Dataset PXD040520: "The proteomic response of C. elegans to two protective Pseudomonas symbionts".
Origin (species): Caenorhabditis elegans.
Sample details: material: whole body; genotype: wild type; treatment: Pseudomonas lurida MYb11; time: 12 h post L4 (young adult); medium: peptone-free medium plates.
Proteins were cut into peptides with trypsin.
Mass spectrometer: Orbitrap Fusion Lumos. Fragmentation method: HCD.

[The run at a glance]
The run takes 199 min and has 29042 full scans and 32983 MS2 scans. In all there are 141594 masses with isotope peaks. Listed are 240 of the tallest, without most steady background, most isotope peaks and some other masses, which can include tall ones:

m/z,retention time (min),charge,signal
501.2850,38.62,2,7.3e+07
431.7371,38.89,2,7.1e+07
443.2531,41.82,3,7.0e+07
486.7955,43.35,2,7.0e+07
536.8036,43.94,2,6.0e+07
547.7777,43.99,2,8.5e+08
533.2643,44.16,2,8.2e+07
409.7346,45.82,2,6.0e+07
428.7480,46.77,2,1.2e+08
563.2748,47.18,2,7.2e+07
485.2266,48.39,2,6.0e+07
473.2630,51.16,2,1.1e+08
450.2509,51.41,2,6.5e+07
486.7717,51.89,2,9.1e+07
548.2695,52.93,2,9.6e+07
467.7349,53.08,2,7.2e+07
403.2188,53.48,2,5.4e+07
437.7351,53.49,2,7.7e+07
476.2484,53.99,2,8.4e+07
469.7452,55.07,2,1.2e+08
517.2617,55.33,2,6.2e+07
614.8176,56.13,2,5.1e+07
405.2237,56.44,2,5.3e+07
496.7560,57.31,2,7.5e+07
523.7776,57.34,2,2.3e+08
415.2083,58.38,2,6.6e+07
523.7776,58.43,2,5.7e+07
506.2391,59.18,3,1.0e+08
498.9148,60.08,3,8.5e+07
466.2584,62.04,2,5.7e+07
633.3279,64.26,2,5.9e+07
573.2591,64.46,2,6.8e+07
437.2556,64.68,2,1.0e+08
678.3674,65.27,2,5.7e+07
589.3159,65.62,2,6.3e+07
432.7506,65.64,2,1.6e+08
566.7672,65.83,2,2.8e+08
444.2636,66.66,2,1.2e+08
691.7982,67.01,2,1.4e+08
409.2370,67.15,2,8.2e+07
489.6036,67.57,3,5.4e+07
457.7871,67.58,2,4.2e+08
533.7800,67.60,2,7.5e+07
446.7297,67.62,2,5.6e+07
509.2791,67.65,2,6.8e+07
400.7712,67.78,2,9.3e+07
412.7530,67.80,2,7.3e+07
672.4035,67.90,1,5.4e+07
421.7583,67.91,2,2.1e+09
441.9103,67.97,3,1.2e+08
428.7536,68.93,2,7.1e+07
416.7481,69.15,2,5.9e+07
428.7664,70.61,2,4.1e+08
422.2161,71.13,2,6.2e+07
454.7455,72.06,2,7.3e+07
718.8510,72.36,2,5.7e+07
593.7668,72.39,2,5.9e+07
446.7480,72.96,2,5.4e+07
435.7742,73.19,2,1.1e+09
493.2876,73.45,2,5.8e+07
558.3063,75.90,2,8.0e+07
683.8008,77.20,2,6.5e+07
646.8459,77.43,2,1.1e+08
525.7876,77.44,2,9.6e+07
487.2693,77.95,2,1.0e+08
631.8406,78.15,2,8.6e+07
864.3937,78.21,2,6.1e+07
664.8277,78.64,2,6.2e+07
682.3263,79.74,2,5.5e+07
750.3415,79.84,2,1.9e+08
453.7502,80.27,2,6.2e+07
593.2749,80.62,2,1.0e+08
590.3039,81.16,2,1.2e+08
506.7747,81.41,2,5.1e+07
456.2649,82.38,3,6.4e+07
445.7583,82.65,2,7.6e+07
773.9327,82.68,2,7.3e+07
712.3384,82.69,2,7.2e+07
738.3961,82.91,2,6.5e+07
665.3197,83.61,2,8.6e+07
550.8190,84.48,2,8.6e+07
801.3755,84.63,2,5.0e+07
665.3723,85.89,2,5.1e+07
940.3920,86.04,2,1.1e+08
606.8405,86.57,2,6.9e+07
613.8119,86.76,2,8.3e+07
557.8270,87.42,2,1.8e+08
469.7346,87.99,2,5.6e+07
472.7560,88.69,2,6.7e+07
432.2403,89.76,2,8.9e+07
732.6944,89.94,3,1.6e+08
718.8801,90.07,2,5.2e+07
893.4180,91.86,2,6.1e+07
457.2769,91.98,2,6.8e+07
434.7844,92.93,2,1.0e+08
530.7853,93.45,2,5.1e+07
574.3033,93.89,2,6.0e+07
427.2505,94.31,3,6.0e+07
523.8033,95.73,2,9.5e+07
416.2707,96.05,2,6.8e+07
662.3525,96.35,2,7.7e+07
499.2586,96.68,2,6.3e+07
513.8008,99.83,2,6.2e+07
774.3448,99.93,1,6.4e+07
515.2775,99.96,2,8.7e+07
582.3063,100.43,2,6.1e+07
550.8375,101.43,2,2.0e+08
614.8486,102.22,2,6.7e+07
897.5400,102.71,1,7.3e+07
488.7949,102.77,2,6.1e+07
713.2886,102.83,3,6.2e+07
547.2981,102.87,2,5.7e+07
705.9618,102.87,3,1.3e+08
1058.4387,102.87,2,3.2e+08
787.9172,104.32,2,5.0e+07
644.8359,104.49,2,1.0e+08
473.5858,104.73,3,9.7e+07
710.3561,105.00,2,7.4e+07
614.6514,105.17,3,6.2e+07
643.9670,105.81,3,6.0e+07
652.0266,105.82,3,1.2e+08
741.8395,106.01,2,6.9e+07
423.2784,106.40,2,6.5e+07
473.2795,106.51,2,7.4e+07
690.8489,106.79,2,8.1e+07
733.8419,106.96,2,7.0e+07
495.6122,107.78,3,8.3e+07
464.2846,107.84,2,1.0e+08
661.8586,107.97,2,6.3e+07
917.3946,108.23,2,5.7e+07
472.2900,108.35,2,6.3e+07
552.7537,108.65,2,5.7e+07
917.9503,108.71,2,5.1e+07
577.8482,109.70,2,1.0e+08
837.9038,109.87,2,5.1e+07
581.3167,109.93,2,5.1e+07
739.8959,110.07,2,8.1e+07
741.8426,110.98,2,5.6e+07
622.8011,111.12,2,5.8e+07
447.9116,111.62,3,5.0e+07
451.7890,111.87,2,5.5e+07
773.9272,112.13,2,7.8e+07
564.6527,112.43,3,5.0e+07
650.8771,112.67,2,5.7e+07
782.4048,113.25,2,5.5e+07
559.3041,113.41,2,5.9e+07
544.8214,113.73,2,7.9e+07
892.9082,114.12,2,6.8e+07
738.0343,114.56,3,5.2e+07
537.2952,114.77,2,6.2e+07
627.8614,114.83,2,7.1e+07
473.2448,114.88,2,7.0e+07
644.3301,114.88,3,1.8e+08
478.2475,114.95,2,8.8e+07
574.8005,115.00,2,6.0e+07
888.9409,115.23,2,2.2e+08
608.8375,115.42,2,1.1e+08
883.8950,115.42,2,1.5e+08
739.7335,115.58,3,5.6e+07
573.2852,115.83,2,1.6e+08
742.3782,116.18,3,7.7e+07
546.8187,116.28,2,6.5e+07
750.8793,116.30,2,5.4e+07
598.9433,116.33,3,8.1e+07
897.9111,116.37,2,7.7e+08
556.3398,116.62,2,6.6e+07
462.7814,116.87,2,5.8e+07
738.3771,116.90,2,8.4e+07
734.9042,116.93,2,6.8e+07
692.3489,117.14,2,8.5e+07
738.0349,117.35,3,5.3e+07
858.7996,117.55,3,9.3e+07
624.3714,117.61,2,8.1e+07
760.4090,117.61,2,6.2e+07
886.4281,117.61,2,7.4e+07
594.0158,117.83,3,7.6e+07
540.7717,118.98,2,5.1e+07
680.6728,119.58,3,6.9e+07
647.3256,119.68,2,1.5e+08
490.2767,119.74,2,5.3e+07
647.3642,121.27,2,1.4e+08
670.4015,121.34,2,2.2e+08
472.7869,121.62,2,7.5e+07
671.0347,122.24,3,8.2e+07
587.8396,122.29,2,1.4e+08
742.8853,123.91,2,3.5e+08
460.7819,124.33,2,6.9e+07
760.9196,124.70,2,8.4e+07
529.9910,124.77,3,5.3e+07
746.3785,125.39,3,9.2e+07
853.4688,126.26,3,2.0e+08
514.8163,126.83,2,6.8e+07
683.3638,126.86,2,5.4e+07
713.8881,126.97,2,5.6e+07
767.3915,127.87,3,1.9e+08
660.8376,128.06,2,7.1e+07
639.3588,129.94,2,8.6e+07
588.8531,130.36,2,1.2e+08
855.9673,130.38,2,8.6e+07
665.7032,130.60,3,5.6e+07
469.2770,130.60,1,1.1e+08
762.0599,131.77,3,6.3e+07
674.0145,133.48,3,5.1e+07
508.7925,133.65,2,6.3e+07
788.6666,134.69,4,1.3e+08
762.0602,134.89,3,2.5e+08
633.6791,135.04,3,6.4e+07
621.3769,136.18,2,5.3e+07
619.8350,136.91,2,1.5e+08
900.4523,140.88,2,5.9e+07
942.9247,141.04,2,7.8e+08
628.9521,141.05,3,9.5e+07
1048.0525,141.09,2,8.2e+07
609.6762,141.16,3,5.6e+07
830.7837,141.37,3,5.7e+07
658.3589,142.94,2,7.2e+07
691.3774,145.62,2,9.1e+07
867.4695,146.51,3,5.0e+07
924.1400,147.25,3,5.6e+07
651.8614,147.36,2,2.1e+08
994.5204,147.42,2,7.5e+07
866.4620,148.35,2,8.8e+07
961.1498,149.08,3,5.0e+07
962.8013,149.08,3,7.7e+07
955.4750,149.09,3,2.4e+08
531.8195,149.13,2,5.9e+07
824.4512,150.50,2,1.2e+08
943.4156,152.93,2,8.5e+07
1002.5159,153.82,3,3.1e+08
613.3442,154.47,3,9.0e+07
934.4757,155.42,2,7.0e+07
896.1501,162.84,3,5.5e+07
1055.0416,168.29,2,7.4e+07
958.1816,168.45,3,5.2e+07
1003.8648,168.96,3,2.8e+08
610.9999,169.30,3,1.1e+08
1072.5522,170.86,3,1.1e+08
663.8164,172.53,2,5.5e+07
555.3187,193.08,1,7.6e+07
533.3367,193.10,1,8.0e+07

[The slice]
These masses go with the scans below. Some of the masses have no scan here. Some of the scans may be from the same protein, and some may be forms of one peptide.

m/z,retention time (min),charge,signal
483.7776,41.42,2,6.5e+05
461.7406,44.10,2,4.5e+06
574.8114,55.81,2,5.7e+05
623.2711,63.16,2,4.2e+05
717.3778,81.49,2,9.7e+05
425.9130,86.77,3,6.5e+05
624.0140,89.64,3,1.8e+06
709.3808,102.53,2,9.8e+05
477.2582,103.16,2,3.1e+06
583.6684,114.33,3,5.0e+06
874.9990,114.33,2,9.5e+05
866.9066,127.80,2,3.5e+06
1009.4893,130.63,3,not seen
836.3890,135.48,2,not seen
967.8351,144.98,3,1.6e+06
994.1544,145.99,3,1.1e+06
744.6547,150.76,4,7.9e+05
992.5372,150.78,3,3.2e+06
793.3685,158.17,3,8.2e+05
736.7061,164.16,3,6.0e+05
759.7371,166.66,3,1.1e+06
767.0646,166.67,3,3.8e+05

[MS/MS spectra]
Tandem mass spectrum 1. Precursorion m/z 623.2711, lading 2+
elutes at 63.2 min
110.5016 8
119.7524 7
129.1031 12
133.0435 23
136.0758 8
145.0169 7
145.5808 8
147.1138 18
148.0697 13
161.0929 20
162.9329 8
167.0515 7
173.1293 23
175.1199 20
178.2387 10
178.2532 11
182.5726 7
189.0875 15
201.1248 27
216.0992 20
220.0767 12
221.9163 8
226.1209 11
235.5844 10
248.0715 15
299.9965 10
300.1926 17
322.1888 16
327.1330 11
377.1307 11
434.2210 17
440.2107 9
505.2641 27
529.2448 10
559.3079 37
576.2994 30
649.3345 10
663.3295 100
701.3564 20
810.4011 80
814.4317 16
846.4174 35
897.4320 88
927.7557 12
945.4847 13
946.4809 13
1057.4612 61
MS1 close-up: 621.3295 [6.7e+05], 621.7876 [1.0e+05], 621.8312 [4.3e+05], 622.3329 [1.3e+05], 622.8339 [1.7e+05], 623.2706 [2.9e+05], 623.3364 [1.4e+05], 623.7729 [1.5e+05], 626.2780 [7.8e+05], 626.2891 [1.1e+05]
Fragment matches: y1 = 175.1199; y3 = 434.2210; y4 = 505.2641; y5 = 576.2994; y6 = 663.3295; y7 = 810.4011; y8 = 897.4320; y9 = 1057.4612; b2 = 189.0875; y8-H2O^2 = 440.2107; a2 = 161.0929; internal SC(+57.02)-CO = 220.0767; internal SC(+57.02) = 248.0715; Imm-C(cam) = 133.0435
Leading candidate: TSC(+57.02)SFSAAMQR 0.99
Protein: Multifunctional protein pyr-1 (pyr-1, Q18990)

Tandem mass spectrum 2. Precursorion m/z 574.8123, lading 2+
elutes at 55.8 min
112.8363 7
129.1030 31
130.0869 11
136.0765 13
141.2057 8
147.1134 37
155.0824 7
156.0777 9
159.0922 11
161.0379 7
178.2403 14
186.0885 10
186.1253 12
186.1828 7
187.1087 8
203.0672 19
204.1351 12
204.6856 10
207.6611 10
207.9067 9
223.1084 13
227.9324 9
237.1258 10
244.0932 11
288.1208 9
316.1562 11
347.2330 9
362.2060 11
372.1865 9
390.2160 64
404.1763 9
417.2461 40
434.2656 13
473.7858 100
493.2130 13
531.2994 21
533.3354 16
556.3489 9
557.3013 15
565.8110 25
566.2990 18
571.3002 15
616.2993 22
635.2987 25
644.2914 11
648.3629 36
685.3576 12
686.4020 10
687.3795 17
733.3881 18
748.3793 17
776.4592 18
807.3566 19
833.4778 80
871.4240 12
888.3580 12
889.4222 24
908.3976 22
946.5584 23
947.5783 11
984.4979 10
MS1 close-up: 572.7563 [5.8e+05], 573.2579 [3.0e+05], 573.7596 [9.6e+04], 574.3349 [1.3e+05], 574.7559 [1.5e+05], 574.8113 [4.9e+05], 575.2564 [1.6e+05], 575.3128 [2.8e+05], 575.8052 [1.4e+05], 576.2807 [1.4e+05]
Fragment matches: y1 = 147.1134; y3 = 347.2330; y4 = 434.2656; y5 = 533.3354; y6 = 648.3629; y7 = 776.4592; y8 = 833.4778; y8^2 = 417.2461; y9 = 946.5584; y9^2 = 473.7858; y10^2 = 531.2994; b2 = 203.0672; b3 = 316.1562; b6 = 616.2993; b9 = 889.4222; y1-H2O = 129.1030; y1-NH3 = 130.0869; b9-H2O = 871.4240; b10-H2O = 984.4979; p-H2O^2 = 565.8110; p-NH3^2 = 566.2990; internal GK = 186.1253; internal VS = 187.1087
Leading candidate: SDLGKDVSSIK 0.99
Protein: GRounDhog (Hedgehog-like family) (grd-14, O02153)

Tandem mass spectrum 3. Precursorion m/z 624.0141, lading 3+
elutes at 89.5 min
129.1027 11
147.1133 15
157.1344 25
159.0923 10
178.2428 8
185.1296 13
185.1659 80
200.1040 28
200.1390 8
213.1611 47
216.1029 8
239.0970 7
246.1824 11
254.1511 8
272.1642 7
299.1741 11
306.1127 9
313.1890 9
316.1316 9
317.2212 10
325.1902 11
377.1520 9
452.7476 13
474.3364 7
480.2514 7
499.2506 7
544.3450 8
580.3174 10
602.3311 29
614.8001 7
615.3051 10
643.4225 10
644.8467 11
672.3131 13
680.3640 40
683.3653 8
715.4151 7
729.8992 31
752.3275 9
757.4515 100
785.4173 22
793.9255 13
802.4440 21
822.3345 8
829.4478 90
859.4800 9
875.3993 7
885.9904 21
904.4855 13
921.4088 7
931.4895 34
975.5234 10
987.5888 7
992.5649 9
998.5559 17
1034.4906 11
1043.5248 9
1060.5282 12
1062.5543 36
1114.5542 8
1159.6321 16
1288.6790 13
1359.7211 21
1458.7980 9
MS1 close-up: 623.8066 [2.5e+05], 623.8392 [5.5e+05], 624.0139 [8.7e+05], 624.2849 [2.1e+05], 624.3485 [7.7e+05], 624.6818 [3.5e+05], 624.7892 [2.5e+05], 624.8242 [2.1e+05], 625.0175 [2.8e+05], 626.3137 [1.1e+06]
Fragment matches: y1 = 147.1133; y2 = 246.1824; y3 = 317.2212; y5 = 544.3450; y6 = 643.4225; y8 = 859.4800; y9 = 987.5888; y11 = 1159.6321; y11^2 = 580.3174; y12 = 1288.6790; y12^2 = 644.8467; y13 = 1359.7211; y13^2 = 680.3640; y14 = 1458.7980; y14^2 = 729.8992; y15^2 = 793.9255; y16^2 = 829.4478; y17^2 = 885.9904; b2 = 213.1611; y1-H2O = 129.1027; y15-NH3^2 = 785.4173; a2 = 185.1659; internal LA-CO = 157.1344; internal LA = 185.1296; internal AQ = 200.1040; internal AQV = 299.1741; internal LAQ = 313.1890
Leading candidate: VLAQVAEGDKTDVNIAVK 0.99
Protein: Aldehyde dehydrogenase domain-containing protein (alh-1, Q20780)

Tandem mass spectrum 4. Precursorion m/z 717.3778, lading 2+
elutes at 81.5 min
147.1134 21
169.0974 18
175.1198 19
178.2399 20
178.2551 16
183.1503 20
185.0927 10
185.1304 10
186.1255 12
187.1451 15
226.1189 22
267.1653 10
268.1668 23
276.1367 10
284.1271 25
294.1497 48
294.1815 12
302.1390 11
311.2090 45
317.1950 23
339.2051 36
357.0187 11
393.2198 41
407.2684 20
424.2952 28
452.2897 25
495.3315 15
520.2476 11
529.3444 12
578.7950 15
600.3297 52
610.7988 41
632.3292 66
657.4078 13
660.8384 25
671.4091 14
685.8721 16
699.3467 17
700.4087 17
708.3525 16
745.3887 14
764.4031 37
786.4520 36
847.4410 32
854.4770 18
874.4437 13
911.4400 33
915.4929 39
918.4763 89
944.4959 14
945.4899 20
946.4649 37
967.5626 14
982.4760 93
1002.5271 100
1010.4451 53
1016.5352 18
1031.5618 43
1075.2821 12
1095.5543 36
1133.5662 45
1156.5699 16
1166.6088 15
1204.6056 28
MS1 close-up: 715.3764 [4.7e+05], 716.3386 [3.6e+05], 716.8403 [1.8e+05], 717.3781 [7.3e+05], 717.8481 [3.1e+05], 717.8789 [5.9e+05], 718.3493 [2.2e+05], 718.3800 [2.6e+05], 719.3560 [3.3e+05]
Fragment matches: y1 = 147.1134; y2 = 294.1497; y3 = 393.2198; y7 = 764.4031; y8 = 911.4400; y9 = 982.4760; y10 = 1095.5543; y11 = 1166.6088; y12^2 = 632.3292; y13^2 = 660.8384; b3 = 268.1668; b4 = 339.2051; b5 = 452.2897; y8-CH4SO = 847.4410; y9-CH4SO = 918.4763; y10-CH4SO = 1031.5618; y12-CH4SO^2 = 600.3297; a4 = 311.2090; a5 = 424.2952; internal GPA = 226.1189
Leading candidate: LGPALAM(+15.99)GNTVVM(+15.99)K 0.99
Protein: Aldehyde dehydrogenase domain-containing protein (alh-1, Q20780)

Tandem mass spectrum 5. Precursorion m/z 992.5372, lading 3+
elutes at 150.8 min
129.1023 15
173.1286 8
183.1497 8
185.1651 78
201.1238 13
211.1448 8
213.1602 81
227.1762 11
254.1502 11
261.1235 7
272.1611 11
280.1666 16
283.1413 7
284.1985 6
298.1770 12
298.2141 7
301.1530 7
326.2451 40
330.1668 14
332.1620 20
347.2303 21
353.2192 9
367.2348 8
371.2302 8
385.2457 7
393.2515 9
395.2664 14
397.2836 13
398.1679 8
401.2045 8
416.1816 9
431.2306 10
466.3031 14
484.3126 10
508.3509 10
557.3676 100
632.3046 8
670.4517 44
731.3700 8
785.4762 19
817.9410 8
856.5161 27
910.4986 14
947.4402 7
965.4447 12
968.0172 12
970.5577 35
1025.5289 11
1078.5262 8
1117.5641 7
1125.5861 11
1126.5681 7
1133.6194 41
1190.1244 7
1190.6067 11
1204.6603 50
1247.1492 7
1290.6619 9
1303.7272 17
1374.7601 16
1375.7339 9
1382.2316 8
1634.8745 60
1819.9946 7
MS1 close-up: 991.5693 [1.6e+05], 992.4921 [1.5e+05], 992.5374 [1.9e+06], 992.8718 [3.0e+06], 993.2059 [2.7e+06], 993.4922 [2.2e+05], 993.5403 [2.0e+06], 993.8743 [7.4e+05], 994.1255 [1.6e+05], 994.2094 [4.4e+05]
Fragment matches: y3 = 347.2303; y5 = 557.3676; y6 = 670.4517; y7 = 785.4762; y8 = 856.5161; y9 = 970.5577; y10 = 1133.6194; y11 = 1204.6603; y12 = 1303.7272; y13 = 1374.7601; y15 = 1634.8745; y15^2 = 817.9410; y17 = 1819.9946; y17^2 = 910.4986; y18^2 = 968.0172; y19^2 = 1025.5289; y21^2 = 1125.5861; y26^2 = 1382.2316; b2 = 213.1602; b3 = 326.2451; b4 = 397.2836; b5 = 484.3126; y1-H2O = 129.1023; b5-H2O = 466.3031; a2 = 185.1651; internal SL-CO = 173.1286; internal LP-CO = 183.1497; internal SL = 201.1238; internal LP = 211.1448; internal IL = 227.1762; internal LAS-H2O = 254.1502; internal PY = 261.1235; internal LAS = 272.1611; internal PLS-H2O = 280.1666; internal PLS = 298.1770; internal ILA = 298.2141; internal N(+0.98)GK = 301.1530; internal SLE = 330.1668; internal PYA = 332.1620; internal ILAS = 385.2457; internal ASLE = 401.2045; internal PYAV = 431.2306
Leading candidate: VILASLESLDN(+0.98)GKPYAVAYNADLPLSIK 0.99
Protein: Aldehyde dehydrogenase domain-containing protein (alh-1, Q20780)

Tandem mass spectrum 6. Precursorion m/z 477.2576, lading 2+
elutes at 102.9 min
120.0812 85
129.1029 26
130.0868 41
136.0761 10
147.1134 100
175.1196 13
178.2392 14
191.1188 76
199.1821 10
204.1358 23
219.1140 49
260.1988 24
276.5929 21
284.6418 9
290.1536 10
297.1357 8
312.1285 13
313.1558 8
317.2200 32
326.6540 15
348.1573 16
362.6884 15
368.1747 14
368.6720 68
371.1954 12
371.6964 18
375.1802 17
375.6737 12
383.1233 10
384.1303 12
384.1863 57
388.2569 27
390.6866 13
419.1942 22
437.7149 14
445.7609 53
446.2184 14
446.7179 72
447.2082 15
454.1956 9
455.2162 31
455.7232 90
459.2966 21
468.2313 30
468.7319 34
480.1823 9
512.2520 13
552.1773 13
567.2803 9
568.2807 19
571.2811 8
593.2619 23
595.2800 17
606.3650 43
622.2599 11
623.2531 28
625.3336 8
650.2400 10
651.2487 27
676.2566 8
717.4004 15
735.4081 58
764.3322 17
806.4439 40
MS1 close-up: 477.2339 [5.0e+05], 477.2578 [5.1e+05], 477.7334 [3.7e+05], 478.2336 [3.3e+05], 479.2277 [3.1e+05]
Fragment matches: y1 = 147.1134; y2 = 204.1358; y3 = 317.2200; y4 = 388.2569; y5 = 459.2966; y6 = 606.3650; y7 = 735.4081; y8 = 806.4439; b2 = 219.1140; b3 = 348.1573; y1-H2O = 129.1029; y1-NH3 = 130.0868; y7-H2O = 717.4004; a2 = 191.1188; internal FAA = 290.1536; internal AEFA = 419.1942; Imm-F = 120.0812
Leading candidate: FAEFAALGK 0.99
Protein: GRounDhog (Hedgehog-like family) (grd-14, O02153)

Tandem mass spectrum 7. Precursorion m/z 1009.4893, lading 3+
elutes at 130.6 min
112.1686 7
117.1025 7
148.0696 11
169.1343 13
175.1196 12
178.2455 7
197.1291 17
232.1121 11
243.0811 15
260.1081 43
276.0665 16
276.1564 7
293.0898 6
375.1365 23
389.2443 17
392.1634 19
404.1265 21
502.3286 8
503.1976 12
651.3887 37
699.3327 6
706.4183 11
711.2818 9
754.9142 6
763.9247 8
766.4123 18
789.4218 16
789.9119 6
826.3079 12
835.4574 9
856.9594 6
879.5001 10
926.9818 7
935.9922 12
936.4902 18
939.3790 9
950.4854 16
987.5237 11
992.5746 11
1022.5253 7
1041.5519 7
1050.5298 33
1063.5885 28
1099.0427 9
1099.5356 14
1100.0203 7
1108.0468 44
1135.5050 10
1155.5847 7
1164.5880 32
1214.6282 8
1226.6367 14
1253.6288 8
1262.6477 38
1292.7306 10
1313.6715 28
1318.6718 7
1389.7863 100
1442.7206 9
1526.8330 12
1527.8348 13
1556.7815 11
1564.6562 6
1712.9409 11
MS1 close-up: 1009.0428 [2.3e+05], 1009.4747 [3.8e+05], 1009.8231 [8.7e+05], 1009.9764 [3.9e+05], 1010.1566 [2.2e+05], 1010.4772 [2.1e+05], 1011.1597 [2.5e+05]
Fragment matches: y1 = 175.1196; y5 = 651.3887; y6 = 766.4123; y7 = 879.5001; y11 = 1292.7306; y12 = 1389.7863; y13 = 1526.8330; y13^2 = 763.9247; y15^2 = 856.9594; y17^2 = 935.9922; y20^2 = 1050.5298; y21^2 = 1108.0468; y22^2 = 1164.5880; y24^2 = 1262.6477; b2 = 260.1081; b3 = 375.1365; b4 = 503.1976; y13-H2O^2 = 754.9142; y17-H2O^2 = 926.9818; y21-H2O^2 = 1099.0427; y21-NH3^2 = 1099.5356; y22-H2O^2 = 1155.5847; a2 = 232.1121; internal PV-CO = 169.1343; internal PV = 197.1291; internal C(+57.02)D = 276.0665; internal C(+57.02)DQ = 404.1265; y17^2+i = 936.4902; y13+i = 1527.8348
Leading candidate: VC(+57.02)DQPVIN(+0.98)GGDGTGEHPTQALLDVYTIR 0.98
Protein: Multifunctional protein pyr-1 (pyr-1, Q18990)

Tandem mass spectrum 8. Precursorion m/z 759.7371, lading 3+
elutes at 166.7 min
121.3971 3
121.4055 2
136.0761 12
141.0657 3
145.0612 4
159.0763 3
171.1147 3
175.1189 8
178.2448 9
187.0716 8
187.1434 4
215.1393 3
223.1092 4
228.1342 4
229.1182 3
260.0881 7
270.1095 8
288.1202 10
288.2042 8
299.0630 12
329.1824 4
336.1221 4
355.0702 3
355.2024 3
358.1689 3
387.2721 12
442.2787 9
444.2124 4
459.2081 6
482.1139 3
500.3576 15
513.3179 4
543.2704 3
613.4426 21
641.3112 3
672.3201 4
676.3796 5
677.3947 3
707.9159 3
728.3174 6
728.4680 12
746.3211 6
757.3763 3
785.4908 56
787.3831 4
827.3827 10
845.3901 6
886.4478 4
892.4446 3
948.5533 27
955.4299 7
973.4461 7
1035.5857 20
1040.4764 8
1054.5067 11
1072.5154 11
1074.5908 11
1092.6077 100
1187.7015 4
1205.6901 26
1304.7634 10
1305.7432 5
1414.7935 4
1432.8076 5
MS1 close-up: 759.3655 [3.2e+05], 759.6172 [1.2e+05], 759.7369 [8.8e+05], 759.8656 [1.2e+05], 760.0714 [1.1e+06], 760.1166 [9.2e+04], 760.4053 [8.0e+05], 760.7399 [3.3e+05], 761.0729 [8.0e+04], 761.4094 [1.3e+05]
Fragment matches: y1 = 175.1189; y2 = 288.2042; y3 = 387.2721; y4 = 500.3576; y5 = 613.4426; y6 = 728.4680; y7 = 785.4908; y8 = 948.5533; y9 = 1035.5857; y10 = 1092.6077; y11 = 1205.6901; y12 = 1304.7634; y13 = 1432.8076; b2 = 187.0716; b3 = 288.1202; b7 = 746.3211; b8 = 845.3901; b9 = 973.4461; b10 = 1072.5154; y10-H2O = 1074.5908; y13-H2O = 1414.7935; y13-H2O^2 = 707.9159; b3-H2O = 270.1095; b7-H2O = 728.3174; b8-H2O = 827.3827; b9-H2O = 955.4299; b10-H2O = 1054.5067; a2 = 159.0763; internal GS = 145.0612; internal LG = 171.1147; internal TL-CO = 187.1434; internal TL = 215.1393; internal VQ = 228.1342; internal DI = 229.1182; internal TVQ = 329.1824; internal YGD = 336.1221; internal DTVQ = 444.2124; internal TLED = 459.2081; Imm-Y = 136.0761
Leading candidate: GETLEDTVQVLGSYGDILVLR 0.99
Protein: Multifunctional protein pyr-1 (pyr-1, Q18990)

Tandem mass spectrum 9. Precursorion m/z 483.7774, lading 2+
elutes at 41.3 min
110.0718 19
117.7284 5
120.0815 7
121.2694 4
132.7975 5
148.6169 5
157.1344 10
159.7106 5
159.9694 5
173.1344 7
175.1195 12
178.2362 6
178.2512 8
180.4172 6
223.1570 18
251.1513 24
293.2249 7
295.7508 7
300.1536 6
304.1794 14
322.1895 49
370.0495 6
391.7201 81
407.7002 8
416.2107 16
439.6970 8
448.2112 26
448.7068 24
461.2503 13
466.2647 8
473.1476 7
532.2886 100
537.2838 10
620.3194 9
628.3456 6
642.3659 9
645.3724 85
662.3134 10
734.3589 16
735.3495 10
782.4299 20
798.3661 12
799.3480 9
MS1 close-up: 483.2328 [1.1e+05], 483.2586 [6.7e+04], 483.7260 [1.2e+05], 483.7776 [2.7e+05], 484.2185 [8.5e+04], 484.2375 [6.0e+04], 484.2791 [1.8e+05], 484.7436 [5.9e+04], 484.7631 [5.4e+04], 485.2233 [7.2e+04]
Fragment matches: y1 = 175.1195; y4 = 461.2503; y5 = 532.2886; y6 = 645.3724; y7 = 782.4299; y7^2 = 391.7201; b3 = 322.1895; y6-NH3 = 628.3456; b3-H2O = 304.1794; a2 = 157.1344; internal LH-CO = 223.1570; internal LH = 251.1513; Imm-H = 110.0718
Leading candidate: ALHIANATR 0.99
Protein: Aldehyde dehydrogenase domain-containing protein (alh-1, Q20780)

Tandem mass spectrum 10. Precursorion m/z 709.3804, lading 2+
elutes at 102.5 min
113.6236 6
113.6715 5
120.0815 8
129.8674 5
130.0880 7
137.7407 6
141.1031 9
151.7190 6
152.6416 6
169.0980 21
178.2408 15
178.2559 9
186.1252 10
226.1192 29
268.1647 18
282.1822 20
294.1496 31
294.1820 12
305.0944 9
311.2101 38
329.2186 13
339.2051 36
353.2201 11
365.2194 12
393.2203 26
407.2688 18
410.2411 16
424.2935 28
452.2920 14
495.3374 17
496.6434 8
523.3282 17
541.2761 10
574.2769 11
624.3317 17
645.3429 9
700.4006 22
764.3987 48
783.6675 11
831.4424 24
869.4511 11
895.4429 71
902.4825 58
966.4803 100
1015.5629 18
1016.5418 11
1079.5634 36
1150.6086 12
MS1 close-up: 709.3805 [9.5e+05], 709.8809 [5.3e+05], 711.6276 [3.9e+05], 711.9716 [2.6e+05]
Compared with scan 4, this peptide measures about 15.99 Da lighter. Shared peaks include scan 4's b3, b4, b5, y2, y3 and y7. Moved by the same mass, divided by the ion's charge: scan 4's y8 to 895.4429, y9 to 966.4803, y10 to 1079.5634, y11 to 1150.6086, y12^2 to 624.3317.
Fragment matches: y2 = 294.1496; y3 = 393.2203; y7 = 764.3987; y8 = 895.4429; y9 = 966.4803; y10 = 1079.5634; y11 = 1150.6086; y12^2 = 624.3317; b3 = 268.1647; b4 = 339.2051; b5 = 452.2920; b6 = 523.3282; y1-NH3 = 130.0880; y3-CH4SO = 329.2186; y7-CH4SO = 700.4006; y8-CH4SO = 831.4424; y9-CH4SO = 902.4825; y10-CH4SO = 1015.5629; a4 = 311.2101; a5 = 424.2935; internal PA-CO = 141.1031; internal PA = 169.0980; internal GPA = 226.1192; internal PAL = 282.1822; internal PALA = 353.2201
Leading candidate: LGPALAMGNTVVM(+15.99)K 0.99
Protein: Aldehyde dehydrogenase domain-containing protein (alh-1, Q20780)

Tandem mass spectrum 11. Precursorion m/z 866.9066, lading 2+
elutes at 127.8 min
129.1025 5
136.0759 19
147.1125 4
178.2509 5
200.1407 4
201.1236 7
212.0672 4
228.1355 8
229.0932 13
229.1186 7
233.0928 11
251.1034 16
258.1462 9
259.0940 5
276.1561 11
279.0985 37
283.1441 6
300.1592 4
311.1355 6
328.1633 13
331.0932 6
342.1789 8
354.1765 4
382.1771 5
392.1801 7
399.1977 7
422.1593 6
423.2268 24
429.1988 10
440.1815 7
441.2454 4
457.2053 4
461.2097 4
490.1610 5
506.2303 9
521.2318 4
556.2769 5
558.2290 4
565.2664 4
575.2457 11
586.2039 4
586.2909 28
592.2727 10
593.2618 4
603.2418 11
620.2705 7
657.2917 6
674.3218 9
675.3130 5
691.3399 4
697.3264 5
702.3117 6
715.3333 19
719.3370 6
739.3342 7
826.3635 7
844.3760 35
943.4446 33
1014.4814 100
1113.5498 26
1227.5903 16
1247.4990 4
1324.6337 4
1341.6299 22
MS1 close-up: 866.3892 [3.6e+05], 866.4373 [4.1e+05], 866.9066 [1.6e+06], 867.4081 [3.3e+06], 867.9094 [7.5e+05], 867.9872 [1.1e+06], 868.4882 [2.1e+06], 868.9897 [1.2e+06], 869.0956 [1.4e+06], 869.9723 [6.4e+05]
Fragment matches: y1 = 147.1125; y2 = 276.1561; y3 = 423.2268; y4 = 586.2909; y5 = 715.3333; y6 = 844.3760; y7 = 943.4446; y8 = 1014.4814; y9 = 1113.5498; y10 = 1227.5903; y11 = 1341.6299; b2 = 279.0985; b3 = 392.1801; b4 = 506.2303; b5 = 620.2705; b6 = 719.3370; y1-H2O = 129.1025; y2-H2O = 258.1462; y5-H2O = 697.3264; y6-H2O = 826.3635; b5-NH3 = 603.2418; b6-NH3 = 702.3117; a2 = 251.1034; a5 = 592.2727; a6 = 691.3399; internal IN-CO = 200.1407; internal DI-CO = 201.1236; internal IN = 228.1355; internal NN = 229.0932; internal DI = 229.1186; internal EE = 259.0940; internal AVE = 300.1592; internal NNV = 328.1633; internal INN = 342.1789; internal NNVA = 399.1977; internal EEY = 422.1593; internal AVEE = 429.1988; internal EYF = 440.1815; internal INNV = 441.2454; internal DINN = 457.2053; Imm-Y = 136.0759
Leading candidate: YDINNVAVEEYFEK 0.99
Protein: GRounDhog (Hedgehog-like family) (grd-14, O02153)

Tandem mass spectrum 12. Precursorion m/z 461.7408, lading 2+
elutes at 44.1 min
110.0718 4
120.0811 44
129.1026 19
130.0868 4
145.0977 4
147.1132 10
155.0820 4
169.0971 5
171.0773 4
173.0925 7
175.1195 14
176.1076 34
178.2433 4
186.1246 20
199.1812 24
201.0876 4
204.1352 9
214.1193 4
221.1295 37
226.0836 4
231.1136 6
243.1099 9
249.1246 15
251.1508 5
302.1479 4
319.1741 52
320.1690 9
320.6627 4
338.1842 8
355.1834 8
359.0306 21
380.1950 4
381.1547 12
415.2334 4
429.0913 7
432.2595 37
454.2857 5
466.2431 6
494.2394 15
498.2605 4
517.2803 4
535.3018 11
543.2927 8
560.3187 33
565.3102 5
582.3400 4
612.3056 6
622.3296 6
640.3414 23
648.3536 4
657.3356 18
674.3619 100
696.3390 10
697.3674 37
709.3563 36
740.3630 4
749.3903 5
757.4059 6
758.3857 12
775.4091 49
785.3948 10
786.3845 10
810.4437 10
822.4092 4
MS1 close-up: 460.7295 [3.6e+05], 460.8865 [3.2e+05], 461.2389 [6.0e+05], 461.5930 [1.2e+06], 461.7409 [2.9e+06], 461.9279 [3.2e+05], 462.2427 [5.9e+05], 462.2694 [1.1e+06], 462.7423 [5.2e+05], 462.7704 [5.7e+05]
Fragment matches: y1 = 175.1195; y3 = 319.1741; y4 = 432.2595; y5 = 560.3187; y6 = 674.3619; y7 = 775.4091; b2 = 249.1246; y3-NH3 = 302.1479; y4-NH3 = 415.2334; y5-NH3 = 543.2927; y6-NH3 = 657.3356; y7-H2O = 757.4059; y7-NH3 = 758.3857; b2-H2O = 231.1136; a2 = 221.1295; internal NQ = 243.1099; Imm-F = 120.0811
Leading candidate: FTNQLGSR 0.99
Protein: GRounDhog (Hedgehog-like family) (grd-14, O02153)

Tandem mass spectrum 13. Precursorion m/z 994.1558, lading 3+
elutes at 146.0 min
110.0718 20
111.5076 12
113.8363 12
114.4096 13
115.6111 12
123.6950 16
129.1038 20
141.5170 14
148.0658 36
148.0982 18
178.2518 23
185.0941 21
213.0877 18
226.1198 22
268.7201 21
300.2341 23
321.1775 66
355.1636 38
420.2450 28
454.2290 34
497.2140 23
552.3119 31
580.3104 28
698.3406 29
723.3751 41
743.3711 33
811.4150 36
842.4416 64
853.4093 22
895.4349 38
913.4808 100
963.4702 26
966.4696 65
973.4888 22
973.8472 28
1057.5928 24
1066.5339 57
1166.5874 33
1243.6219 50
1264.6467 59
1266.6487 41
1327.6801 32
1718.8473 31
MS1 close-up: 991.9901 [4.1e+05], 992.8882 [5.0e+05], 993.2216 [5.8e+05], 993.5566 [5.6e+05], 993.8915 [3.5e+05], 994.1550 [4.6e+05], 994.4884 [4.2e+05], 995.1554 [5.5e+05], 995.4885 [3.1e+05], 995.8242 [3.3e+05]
Fragment matches: y3 = 321.1775; y4 = 420.2450; y6 = 698.3406; y7 = 811.4150; y11 = 1264.6467; b5 = 580.3104; b6 = 743.3711; b7 = 842.4416; b8 = 913.4808; y1-H2O = 129.1038; y15-CH4SO = 1718.8473; a5 = 552.3119; internal PQE = 355.1636; internal PQEV = 454.2290; Imm-H = 110.0718
Leading candidate: DITLHYVAPSTELEM(+15.99)PQEVLDYVSSK 0.90
Protein: Multifunctional protein pyr-1 (pyr-1, Q18990)

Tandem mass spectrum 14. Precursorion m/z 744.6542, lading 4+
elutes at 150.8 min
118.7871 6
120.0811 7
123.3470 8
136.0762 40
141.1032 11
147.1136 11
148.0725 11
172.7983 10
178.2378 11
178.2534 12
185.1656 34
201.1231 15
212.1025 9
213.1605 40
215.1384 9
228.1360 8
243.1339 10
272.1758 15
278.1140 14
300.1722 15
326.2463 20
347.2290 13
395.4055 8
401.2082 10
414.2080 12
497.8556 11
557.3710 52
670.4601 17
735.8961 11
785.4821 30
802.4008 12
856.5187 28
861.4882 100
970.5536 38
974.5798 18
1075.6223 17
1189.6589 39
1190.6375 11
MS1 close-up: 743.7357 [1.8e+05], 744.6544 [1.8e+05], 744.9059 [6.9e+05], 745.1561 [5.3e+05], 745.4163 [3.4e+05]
The same neutral mass as scan 5, in a different charge state and at about the same time. Recurring here: that scan's b2, b3, y3, y5, y6, y7, y8 and y9.
Fragment matches: y1 = 147.1136; y3 = 347.2290; y5 = 557.3710; y6 = 670.4601; y7 = 785.4821; y8 = 856.5187; y9 = 970.5536; b2 = 213.1605; b3 = 326.2463; a2 = 185.1656; internal SL = 201.1231; internal LE-CO = 215.1384; internal LE = 243.1339; internal YN = 278.1140; internal ASLE = 401.2082; Imm-Y = 136.0762
Leading candidate: VILASLESLDN(+0.98)GKPYAVAYNADLPLSIK 0.90
Protein: Aldehyde dehydrogenase domain-containing protein (alh-1, Q20780)

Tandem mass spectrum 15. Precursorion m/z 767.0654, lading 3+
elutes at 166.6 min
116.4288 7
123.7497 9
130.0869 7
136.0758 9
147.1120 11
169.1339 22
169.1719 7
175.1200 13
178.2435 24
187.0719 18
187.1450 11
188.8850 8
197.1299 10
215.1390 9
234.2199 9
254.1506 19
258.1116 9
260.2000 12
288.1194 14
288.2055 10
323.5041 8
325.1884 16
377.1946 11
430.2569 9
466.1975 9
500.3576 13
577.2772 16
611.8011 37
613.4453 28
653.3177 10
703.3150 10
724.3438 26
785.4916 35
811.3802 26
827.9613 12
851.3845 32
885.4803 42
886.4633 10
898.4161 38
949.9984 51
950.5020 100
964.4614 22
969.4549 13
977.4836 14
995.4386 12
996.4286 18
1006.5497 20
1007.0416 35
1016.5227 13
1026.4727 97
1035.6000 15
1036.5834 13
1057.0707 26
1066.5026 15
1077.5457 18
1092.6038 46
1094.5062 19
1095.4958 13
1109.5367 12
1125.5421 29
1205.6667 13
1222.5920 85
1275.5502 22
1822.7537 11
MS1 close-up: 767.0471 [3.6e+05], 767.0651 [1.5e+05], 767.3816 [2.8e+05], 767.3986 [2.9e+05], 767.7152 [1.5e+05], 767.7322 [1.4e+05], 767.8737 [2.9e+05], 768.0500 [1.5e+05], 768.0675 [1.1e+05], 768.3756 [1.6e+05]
Against scan 8, this peptide measures about 21.98 Da heavier. Recurring here: scan 8's b3, y1, y2, y4, y5, y7, y9 and y10. Shifted by that mass: that scan's b9 to 995.4386, b10 to 1094.5062.
Fragment matches: y1 = 175.1200; y2 = 288.2055; y4 = 500.3576; y5 = 613.4453; y7 = 785.4916; y9 = 1035.6000; y10 = 1092.6038; y16^2 = 885.4803; y17^2 = 949.9984; y18^2 = 1006.5497; y19^2 = 1057.0707; b2 = 187.0719; b3 = 288.1194; b9 = 995.4386; b10 = 1094.5062; a10 = 1066.5026; internal D(+21.98)TVQ = 466.1975; Imm-Y = 136.0758; y17^2+i = 950.5020
Leading candidate: GETLEDTVQVLGSYGDILVLR and a sodium ion in place of a proton (+21.982 Da), position not fixed by the fragments 0.90
Protein: Multifunctional protein pyr-1 (pyr-1, Q18990)

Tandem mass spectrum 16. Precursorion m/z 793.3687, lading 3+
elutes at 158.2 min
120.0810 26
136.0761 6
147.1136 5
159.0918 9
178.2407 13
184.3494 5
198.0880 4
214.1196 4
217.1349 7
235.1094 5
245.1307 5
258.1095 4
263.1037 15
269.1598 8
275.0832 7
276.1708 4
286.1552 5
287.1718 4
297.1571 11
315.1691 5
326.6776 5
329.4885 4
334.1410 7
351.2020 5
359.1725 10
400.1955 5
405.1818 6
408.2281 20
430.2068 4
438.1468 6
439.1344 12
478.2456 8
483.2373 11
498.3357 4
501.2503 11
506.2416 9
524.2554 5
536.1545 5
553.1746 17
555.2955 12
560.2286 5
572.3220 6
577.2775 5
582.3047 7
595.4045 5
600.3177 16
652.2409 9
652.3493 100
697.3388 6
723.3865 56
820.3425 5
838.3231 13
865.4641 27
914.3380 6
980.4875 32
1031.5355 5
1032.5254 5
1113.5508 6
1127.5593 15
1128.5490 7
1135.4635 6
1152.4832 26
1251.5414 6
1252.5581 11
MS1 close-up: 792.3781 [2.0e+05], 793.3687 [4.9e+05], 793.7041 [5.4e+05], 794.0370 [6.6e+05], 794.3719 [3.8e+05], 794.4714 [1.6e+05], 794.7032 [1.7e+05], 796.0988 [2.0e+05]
Fragment matches: y1 = 147.1136; y3 = 351.2020; y4 = 408.2281; y5 = 555.2955; y6 = 652.3493; y6^2 = 326.6776; y7 = 723.3865; y9 = 865.4641; y10 = 980.4875; y11 = 1127.5593; b4 = 315.1691; b5 = 501.2503; b6 = 600.3177; b10 = 1152.4832; b11 = 1251.5414; y2-H2O = 276.1708; b3-H2O = 198.0880; b4-H2O = 297.1571; b5-H2O = 483.2373; b6-H2O = 582.3047; b7-NH3 = 697.3388; b10-NH3 = 1135.4635; a4 = 287.1718; a6 = 572.3220; internal VN = 214.1196; internal PF-CO = 217.1349; internal FD-CO = 235.1094; internal PF = 245.1307; internal DAA = 258.1095; internal FD = 263.1037; internal NC(+57.02) = 275.0832; internal VW = 286.1552; internal FDA = 334.1410; internal PFGG = 359.1725; internal FDAA = 405.1818; internal NC(+57.02)Y = 438.1468; internal PFGGF = 506.2416; internal NC(+57.02)YD = 553.1746; internal WVNC(+57.02) = 560.2286; Imm-F = 120.0810; Imm-Y = 136.0761; Imm-W = 159.0918
Leading candidate: AGSVWVNC(+57.02)YDVFDAAAPFGGFK 0.99
Protein: Aldehyde dehydrogenase domain-containing protein (alh-1, Q20780)

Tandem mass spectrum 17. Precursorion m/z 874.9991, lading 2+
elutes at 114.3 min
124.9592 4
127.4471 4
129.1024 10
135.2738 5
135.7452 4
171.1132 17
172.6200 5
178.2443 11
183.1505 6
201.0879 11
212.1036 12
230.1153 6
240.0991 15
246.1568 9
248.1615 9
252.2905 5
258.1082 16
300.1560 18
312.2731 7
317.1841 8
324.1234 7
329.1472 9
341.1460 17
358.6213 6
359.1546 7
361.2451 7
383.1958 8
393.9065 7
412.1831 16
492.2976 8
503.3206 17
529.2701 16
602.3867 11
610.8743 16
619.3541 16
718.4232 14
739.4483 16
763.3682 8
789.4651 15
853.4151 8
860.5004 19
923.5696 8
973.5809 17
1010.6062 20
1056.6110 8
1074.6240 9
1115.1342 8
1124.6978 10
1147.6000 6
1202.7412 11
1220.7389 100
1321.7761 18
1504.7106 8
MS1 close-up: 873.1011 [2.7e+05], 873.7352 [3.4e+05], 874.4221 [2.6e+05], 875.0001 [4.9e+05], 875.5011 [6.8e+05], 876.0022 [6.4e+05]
Fragment matches: y2 = 248.1615; y3 = 361.2451; y5 = 503.3206; y6 = 602.3867; y7 = 739.4483; y9 = 923.5696; y10 = 1010.6062; y12 = 1220.7389; y12^2 = 610.8743; y13 = 1321.7761; b2 = 171.1132; b3 = 300.1560; y1-H2O = 129.1024; internal AE = 201.0879; internal QT-H2O = 212.1036; internal QT = 230.1153; internal EQ-H2O = 240.0991; internal EQ = 258.1082; internal AEQ = 329.1472; internal EQT-H2O = 341.1460; internal EQT = 359.1546; internal PLSALH = 619.3541
Leading candidate: VAEQTPLSALHVAALTK 0.99
Protein: Aldehyde dehydrogenase domain-containing protein (alh-1, Q20780)

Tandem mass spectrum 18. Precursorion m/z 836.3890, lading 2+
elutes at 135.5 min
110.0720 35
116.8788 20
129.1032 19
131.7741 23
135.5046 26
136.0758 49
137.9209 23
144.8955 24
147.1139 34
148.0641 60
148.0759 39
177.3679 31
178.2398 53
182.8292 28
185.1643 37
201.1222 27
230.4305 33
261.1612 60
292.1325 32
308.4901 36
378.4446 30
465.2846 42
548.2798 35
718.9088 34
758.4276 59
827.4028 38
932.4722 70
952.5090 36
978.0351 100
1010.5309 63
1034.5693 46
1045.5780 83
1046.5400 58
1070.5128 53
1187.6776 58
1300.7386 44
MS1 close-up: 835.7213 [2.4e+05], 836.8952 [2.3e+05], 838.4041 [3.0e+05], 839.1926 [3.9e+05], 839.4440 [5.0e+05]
Fragment matches: none made
Leading candidate: not identified

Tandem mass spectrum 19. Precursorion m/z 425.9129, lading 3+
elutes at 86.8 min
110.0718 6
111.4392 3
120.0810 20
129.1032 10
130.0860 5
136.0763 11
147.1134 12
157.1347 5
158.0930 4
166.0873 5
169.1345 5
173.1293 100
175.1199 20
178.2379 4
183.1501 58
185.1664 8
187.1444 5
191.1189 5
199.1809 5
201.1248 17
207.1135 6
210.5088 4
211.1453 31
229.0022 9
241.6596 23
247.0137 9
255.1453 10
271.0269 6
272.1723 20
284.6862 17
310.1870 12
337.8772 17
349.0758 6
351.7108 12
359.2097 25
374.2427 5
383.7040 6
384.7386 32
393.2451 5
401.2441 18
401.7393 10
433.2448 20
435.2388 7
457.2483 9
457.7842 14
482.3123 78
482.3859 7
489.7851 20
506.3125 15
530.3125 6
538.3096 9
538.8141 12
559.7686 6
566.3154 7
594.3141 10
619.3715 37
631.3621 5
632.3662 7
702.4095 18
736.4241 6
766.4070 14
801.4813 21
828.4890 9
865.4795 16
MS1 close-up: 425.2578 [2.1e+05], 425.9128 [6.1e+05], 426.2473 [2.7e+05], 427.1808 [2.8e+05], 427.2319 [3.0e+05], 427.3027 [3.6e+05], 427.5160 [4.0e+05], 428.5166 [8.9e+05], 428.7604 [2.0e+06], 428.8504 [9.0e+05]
Fragment matches: y1 = 175.1199; y2 = 272.1723; y4 = 482.3123; y4^2 = 241.6596; y5 = 619.3715; y5^2 = 310.1870; y6 = 766.4070; y6^2 = 383.7040; y7 = 865.4795; y7^2 = 433.2448; y8^2 = 489.7851; y9^2 = 538.3096; y9^3 = 359.2097; b2 = 201.1248; y1-NH3 = 158.0930; y2-NH3 = 255.1453; y6-CH4SO = 702.4095; y6-CH4SO^2 = 351.7108; y7-CH4SO = 801.4813; y7-CH4SO^2 = 401.2441; y8-CH4SO^2 = 457.7842; y9-CH4SO^2 = 506.3125; a2 = 173.1293; internal LP-CO = 183.1501; internal LP = 211.1453; internal PIVM(+15.99) = 457.2483; internal PIVM(+15.99)H = 594.3141; Imm-H = 110.0718; y9^2+i = 538.8141
Leading candidate: SLPIVM(+15.99)HPLPR 0.99
Protein: Multifunctional protein pyr-1 (pyr-1, Q18990)

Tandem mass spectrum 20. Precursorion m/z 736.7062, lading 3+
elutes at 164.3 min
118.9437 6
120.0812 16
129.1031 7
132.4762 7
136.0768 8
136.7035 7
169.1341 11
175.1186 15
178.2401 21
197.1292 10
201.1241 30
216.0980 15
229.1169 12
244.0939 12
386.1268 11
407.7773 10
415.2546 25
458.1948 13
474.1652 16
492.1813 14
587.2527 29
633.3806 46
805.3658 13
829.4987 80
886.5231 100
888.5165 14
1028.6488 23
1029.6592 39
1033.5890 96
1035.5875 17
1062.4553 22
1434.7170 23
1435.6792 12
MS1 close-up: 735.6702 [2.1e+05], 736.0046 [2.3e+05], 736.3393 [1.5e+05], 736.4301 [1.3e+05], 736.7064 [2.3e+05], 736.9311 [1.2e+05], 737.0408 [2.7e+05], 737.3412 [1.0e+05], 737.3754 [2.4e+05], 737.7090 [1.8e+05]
Fragment matches: y1 = 175.1186; y5 = 633.3806; y7 = 829.4987; y7^2 = 415.2546; y8 = 886.5231; y9 = 1033.5890; b2 = 244.0939; b4 = 492.1813; b9 = 1062.4553; b4-H2O = 474.1652; b5-H2O = 587.2527; a2 = 216.0980; internal PV-CO = 169.1341; internal PV = 197.1292; Imm-F = 120.0812
Leading candidate: DQM(+15.99)TIAQEEIFGPVMTIIR 0.90
Protein: Aldehyde dehydrogenase domain-containing protein (alh-1, Q20780)

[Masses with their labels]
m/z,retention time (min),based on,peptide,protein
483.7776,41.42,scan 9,ALHIANATR,alh-1
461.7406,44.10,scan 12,FTNQLGSR,grd-14
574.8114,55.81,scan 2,SDLGKDVSSIK,grd-14
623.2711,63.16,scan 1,TSC(+57.02)SFSAAMQR,pyr-1
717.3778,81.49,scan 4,LGPALAM(+15.99)GNTVVM(+15.99)K,alh-1
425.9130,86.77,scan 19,SLPIVM(+15.99)HPLPR,pyr-1
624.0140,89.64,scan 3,VLAQVAEGDKTDVNIAVK,alh-1
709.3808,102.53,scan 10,LGPALAMGNTVVM(+15.99)K,alh-1
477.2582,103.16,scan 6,FAEFAALGK,grd-14
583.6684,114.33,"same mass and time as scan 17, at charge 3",VAEQTPLSALHVAALTK,alh-1
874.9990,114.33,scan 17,VAEQTPLSALHVAALTK,alh-1
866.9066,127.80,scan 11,YDINNVAVEEYFEK,grd-14
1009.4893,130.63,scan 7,VC(+57.02)DQPVIN(+0.98)GGDGTGEHPTQALLDVYTIR,pyr-1
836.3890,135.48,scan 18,unlabelled,-
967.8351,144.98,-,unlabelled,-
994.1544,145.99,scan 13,DITLHYVAPSTELEM(+15.99)PQEVLDYVSSK,pyr-1
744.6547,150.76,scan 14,VILASLESLDN(+0.98)GKPYAVAYNADLPLSIK,alh-1
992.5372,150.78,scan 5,VILASLESLDN(+0.98)GKPYAVAYNADLPLSIK,alh-1
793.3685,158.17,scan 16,AGSVWVNC(+57.02)YDVFDAAAPFGGFK,alh-1
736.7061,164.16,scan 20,DQM(+15.99)TIAQEEIFGPVMTIIR,alh-1
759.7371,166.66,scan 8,GETLEDTVQVLGSYGDILVLR,pyr-1
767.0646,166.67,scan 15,"GETLEDTVQVLGSYGDILVLR, carrying a sodium ion in place of a proton (+21.982 Da) at an undetermined site",pyr-1

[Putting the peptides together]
- Scans 1, 7, 8, 13, 15 and 19: 5 peptides of Multifunctional protein pyr-1 (pyr-1, Q18990). These scans cover residues 1930-1940, 1958-1978, 1991-2018, 2053-2078 and 2148-2158 of its 2198 residues.
- Scans 2, 6, 11 and 12: 4 peptides of GRounDhog (Hedgehog-like family) (grd-14, O02153). These scans cover residues 52-70 and 118-140 of its 154 residues.
- Scans 3, 4, 5, 9, 10, 14, 16, 17 and 20: 7 peptides of Aldehyde dehydrogenase domain-containing protein (alh-1, Q20780). These scans cover residues 57-74, 110-137, 189-219, 401-419 and 449-479 of its 510 residues.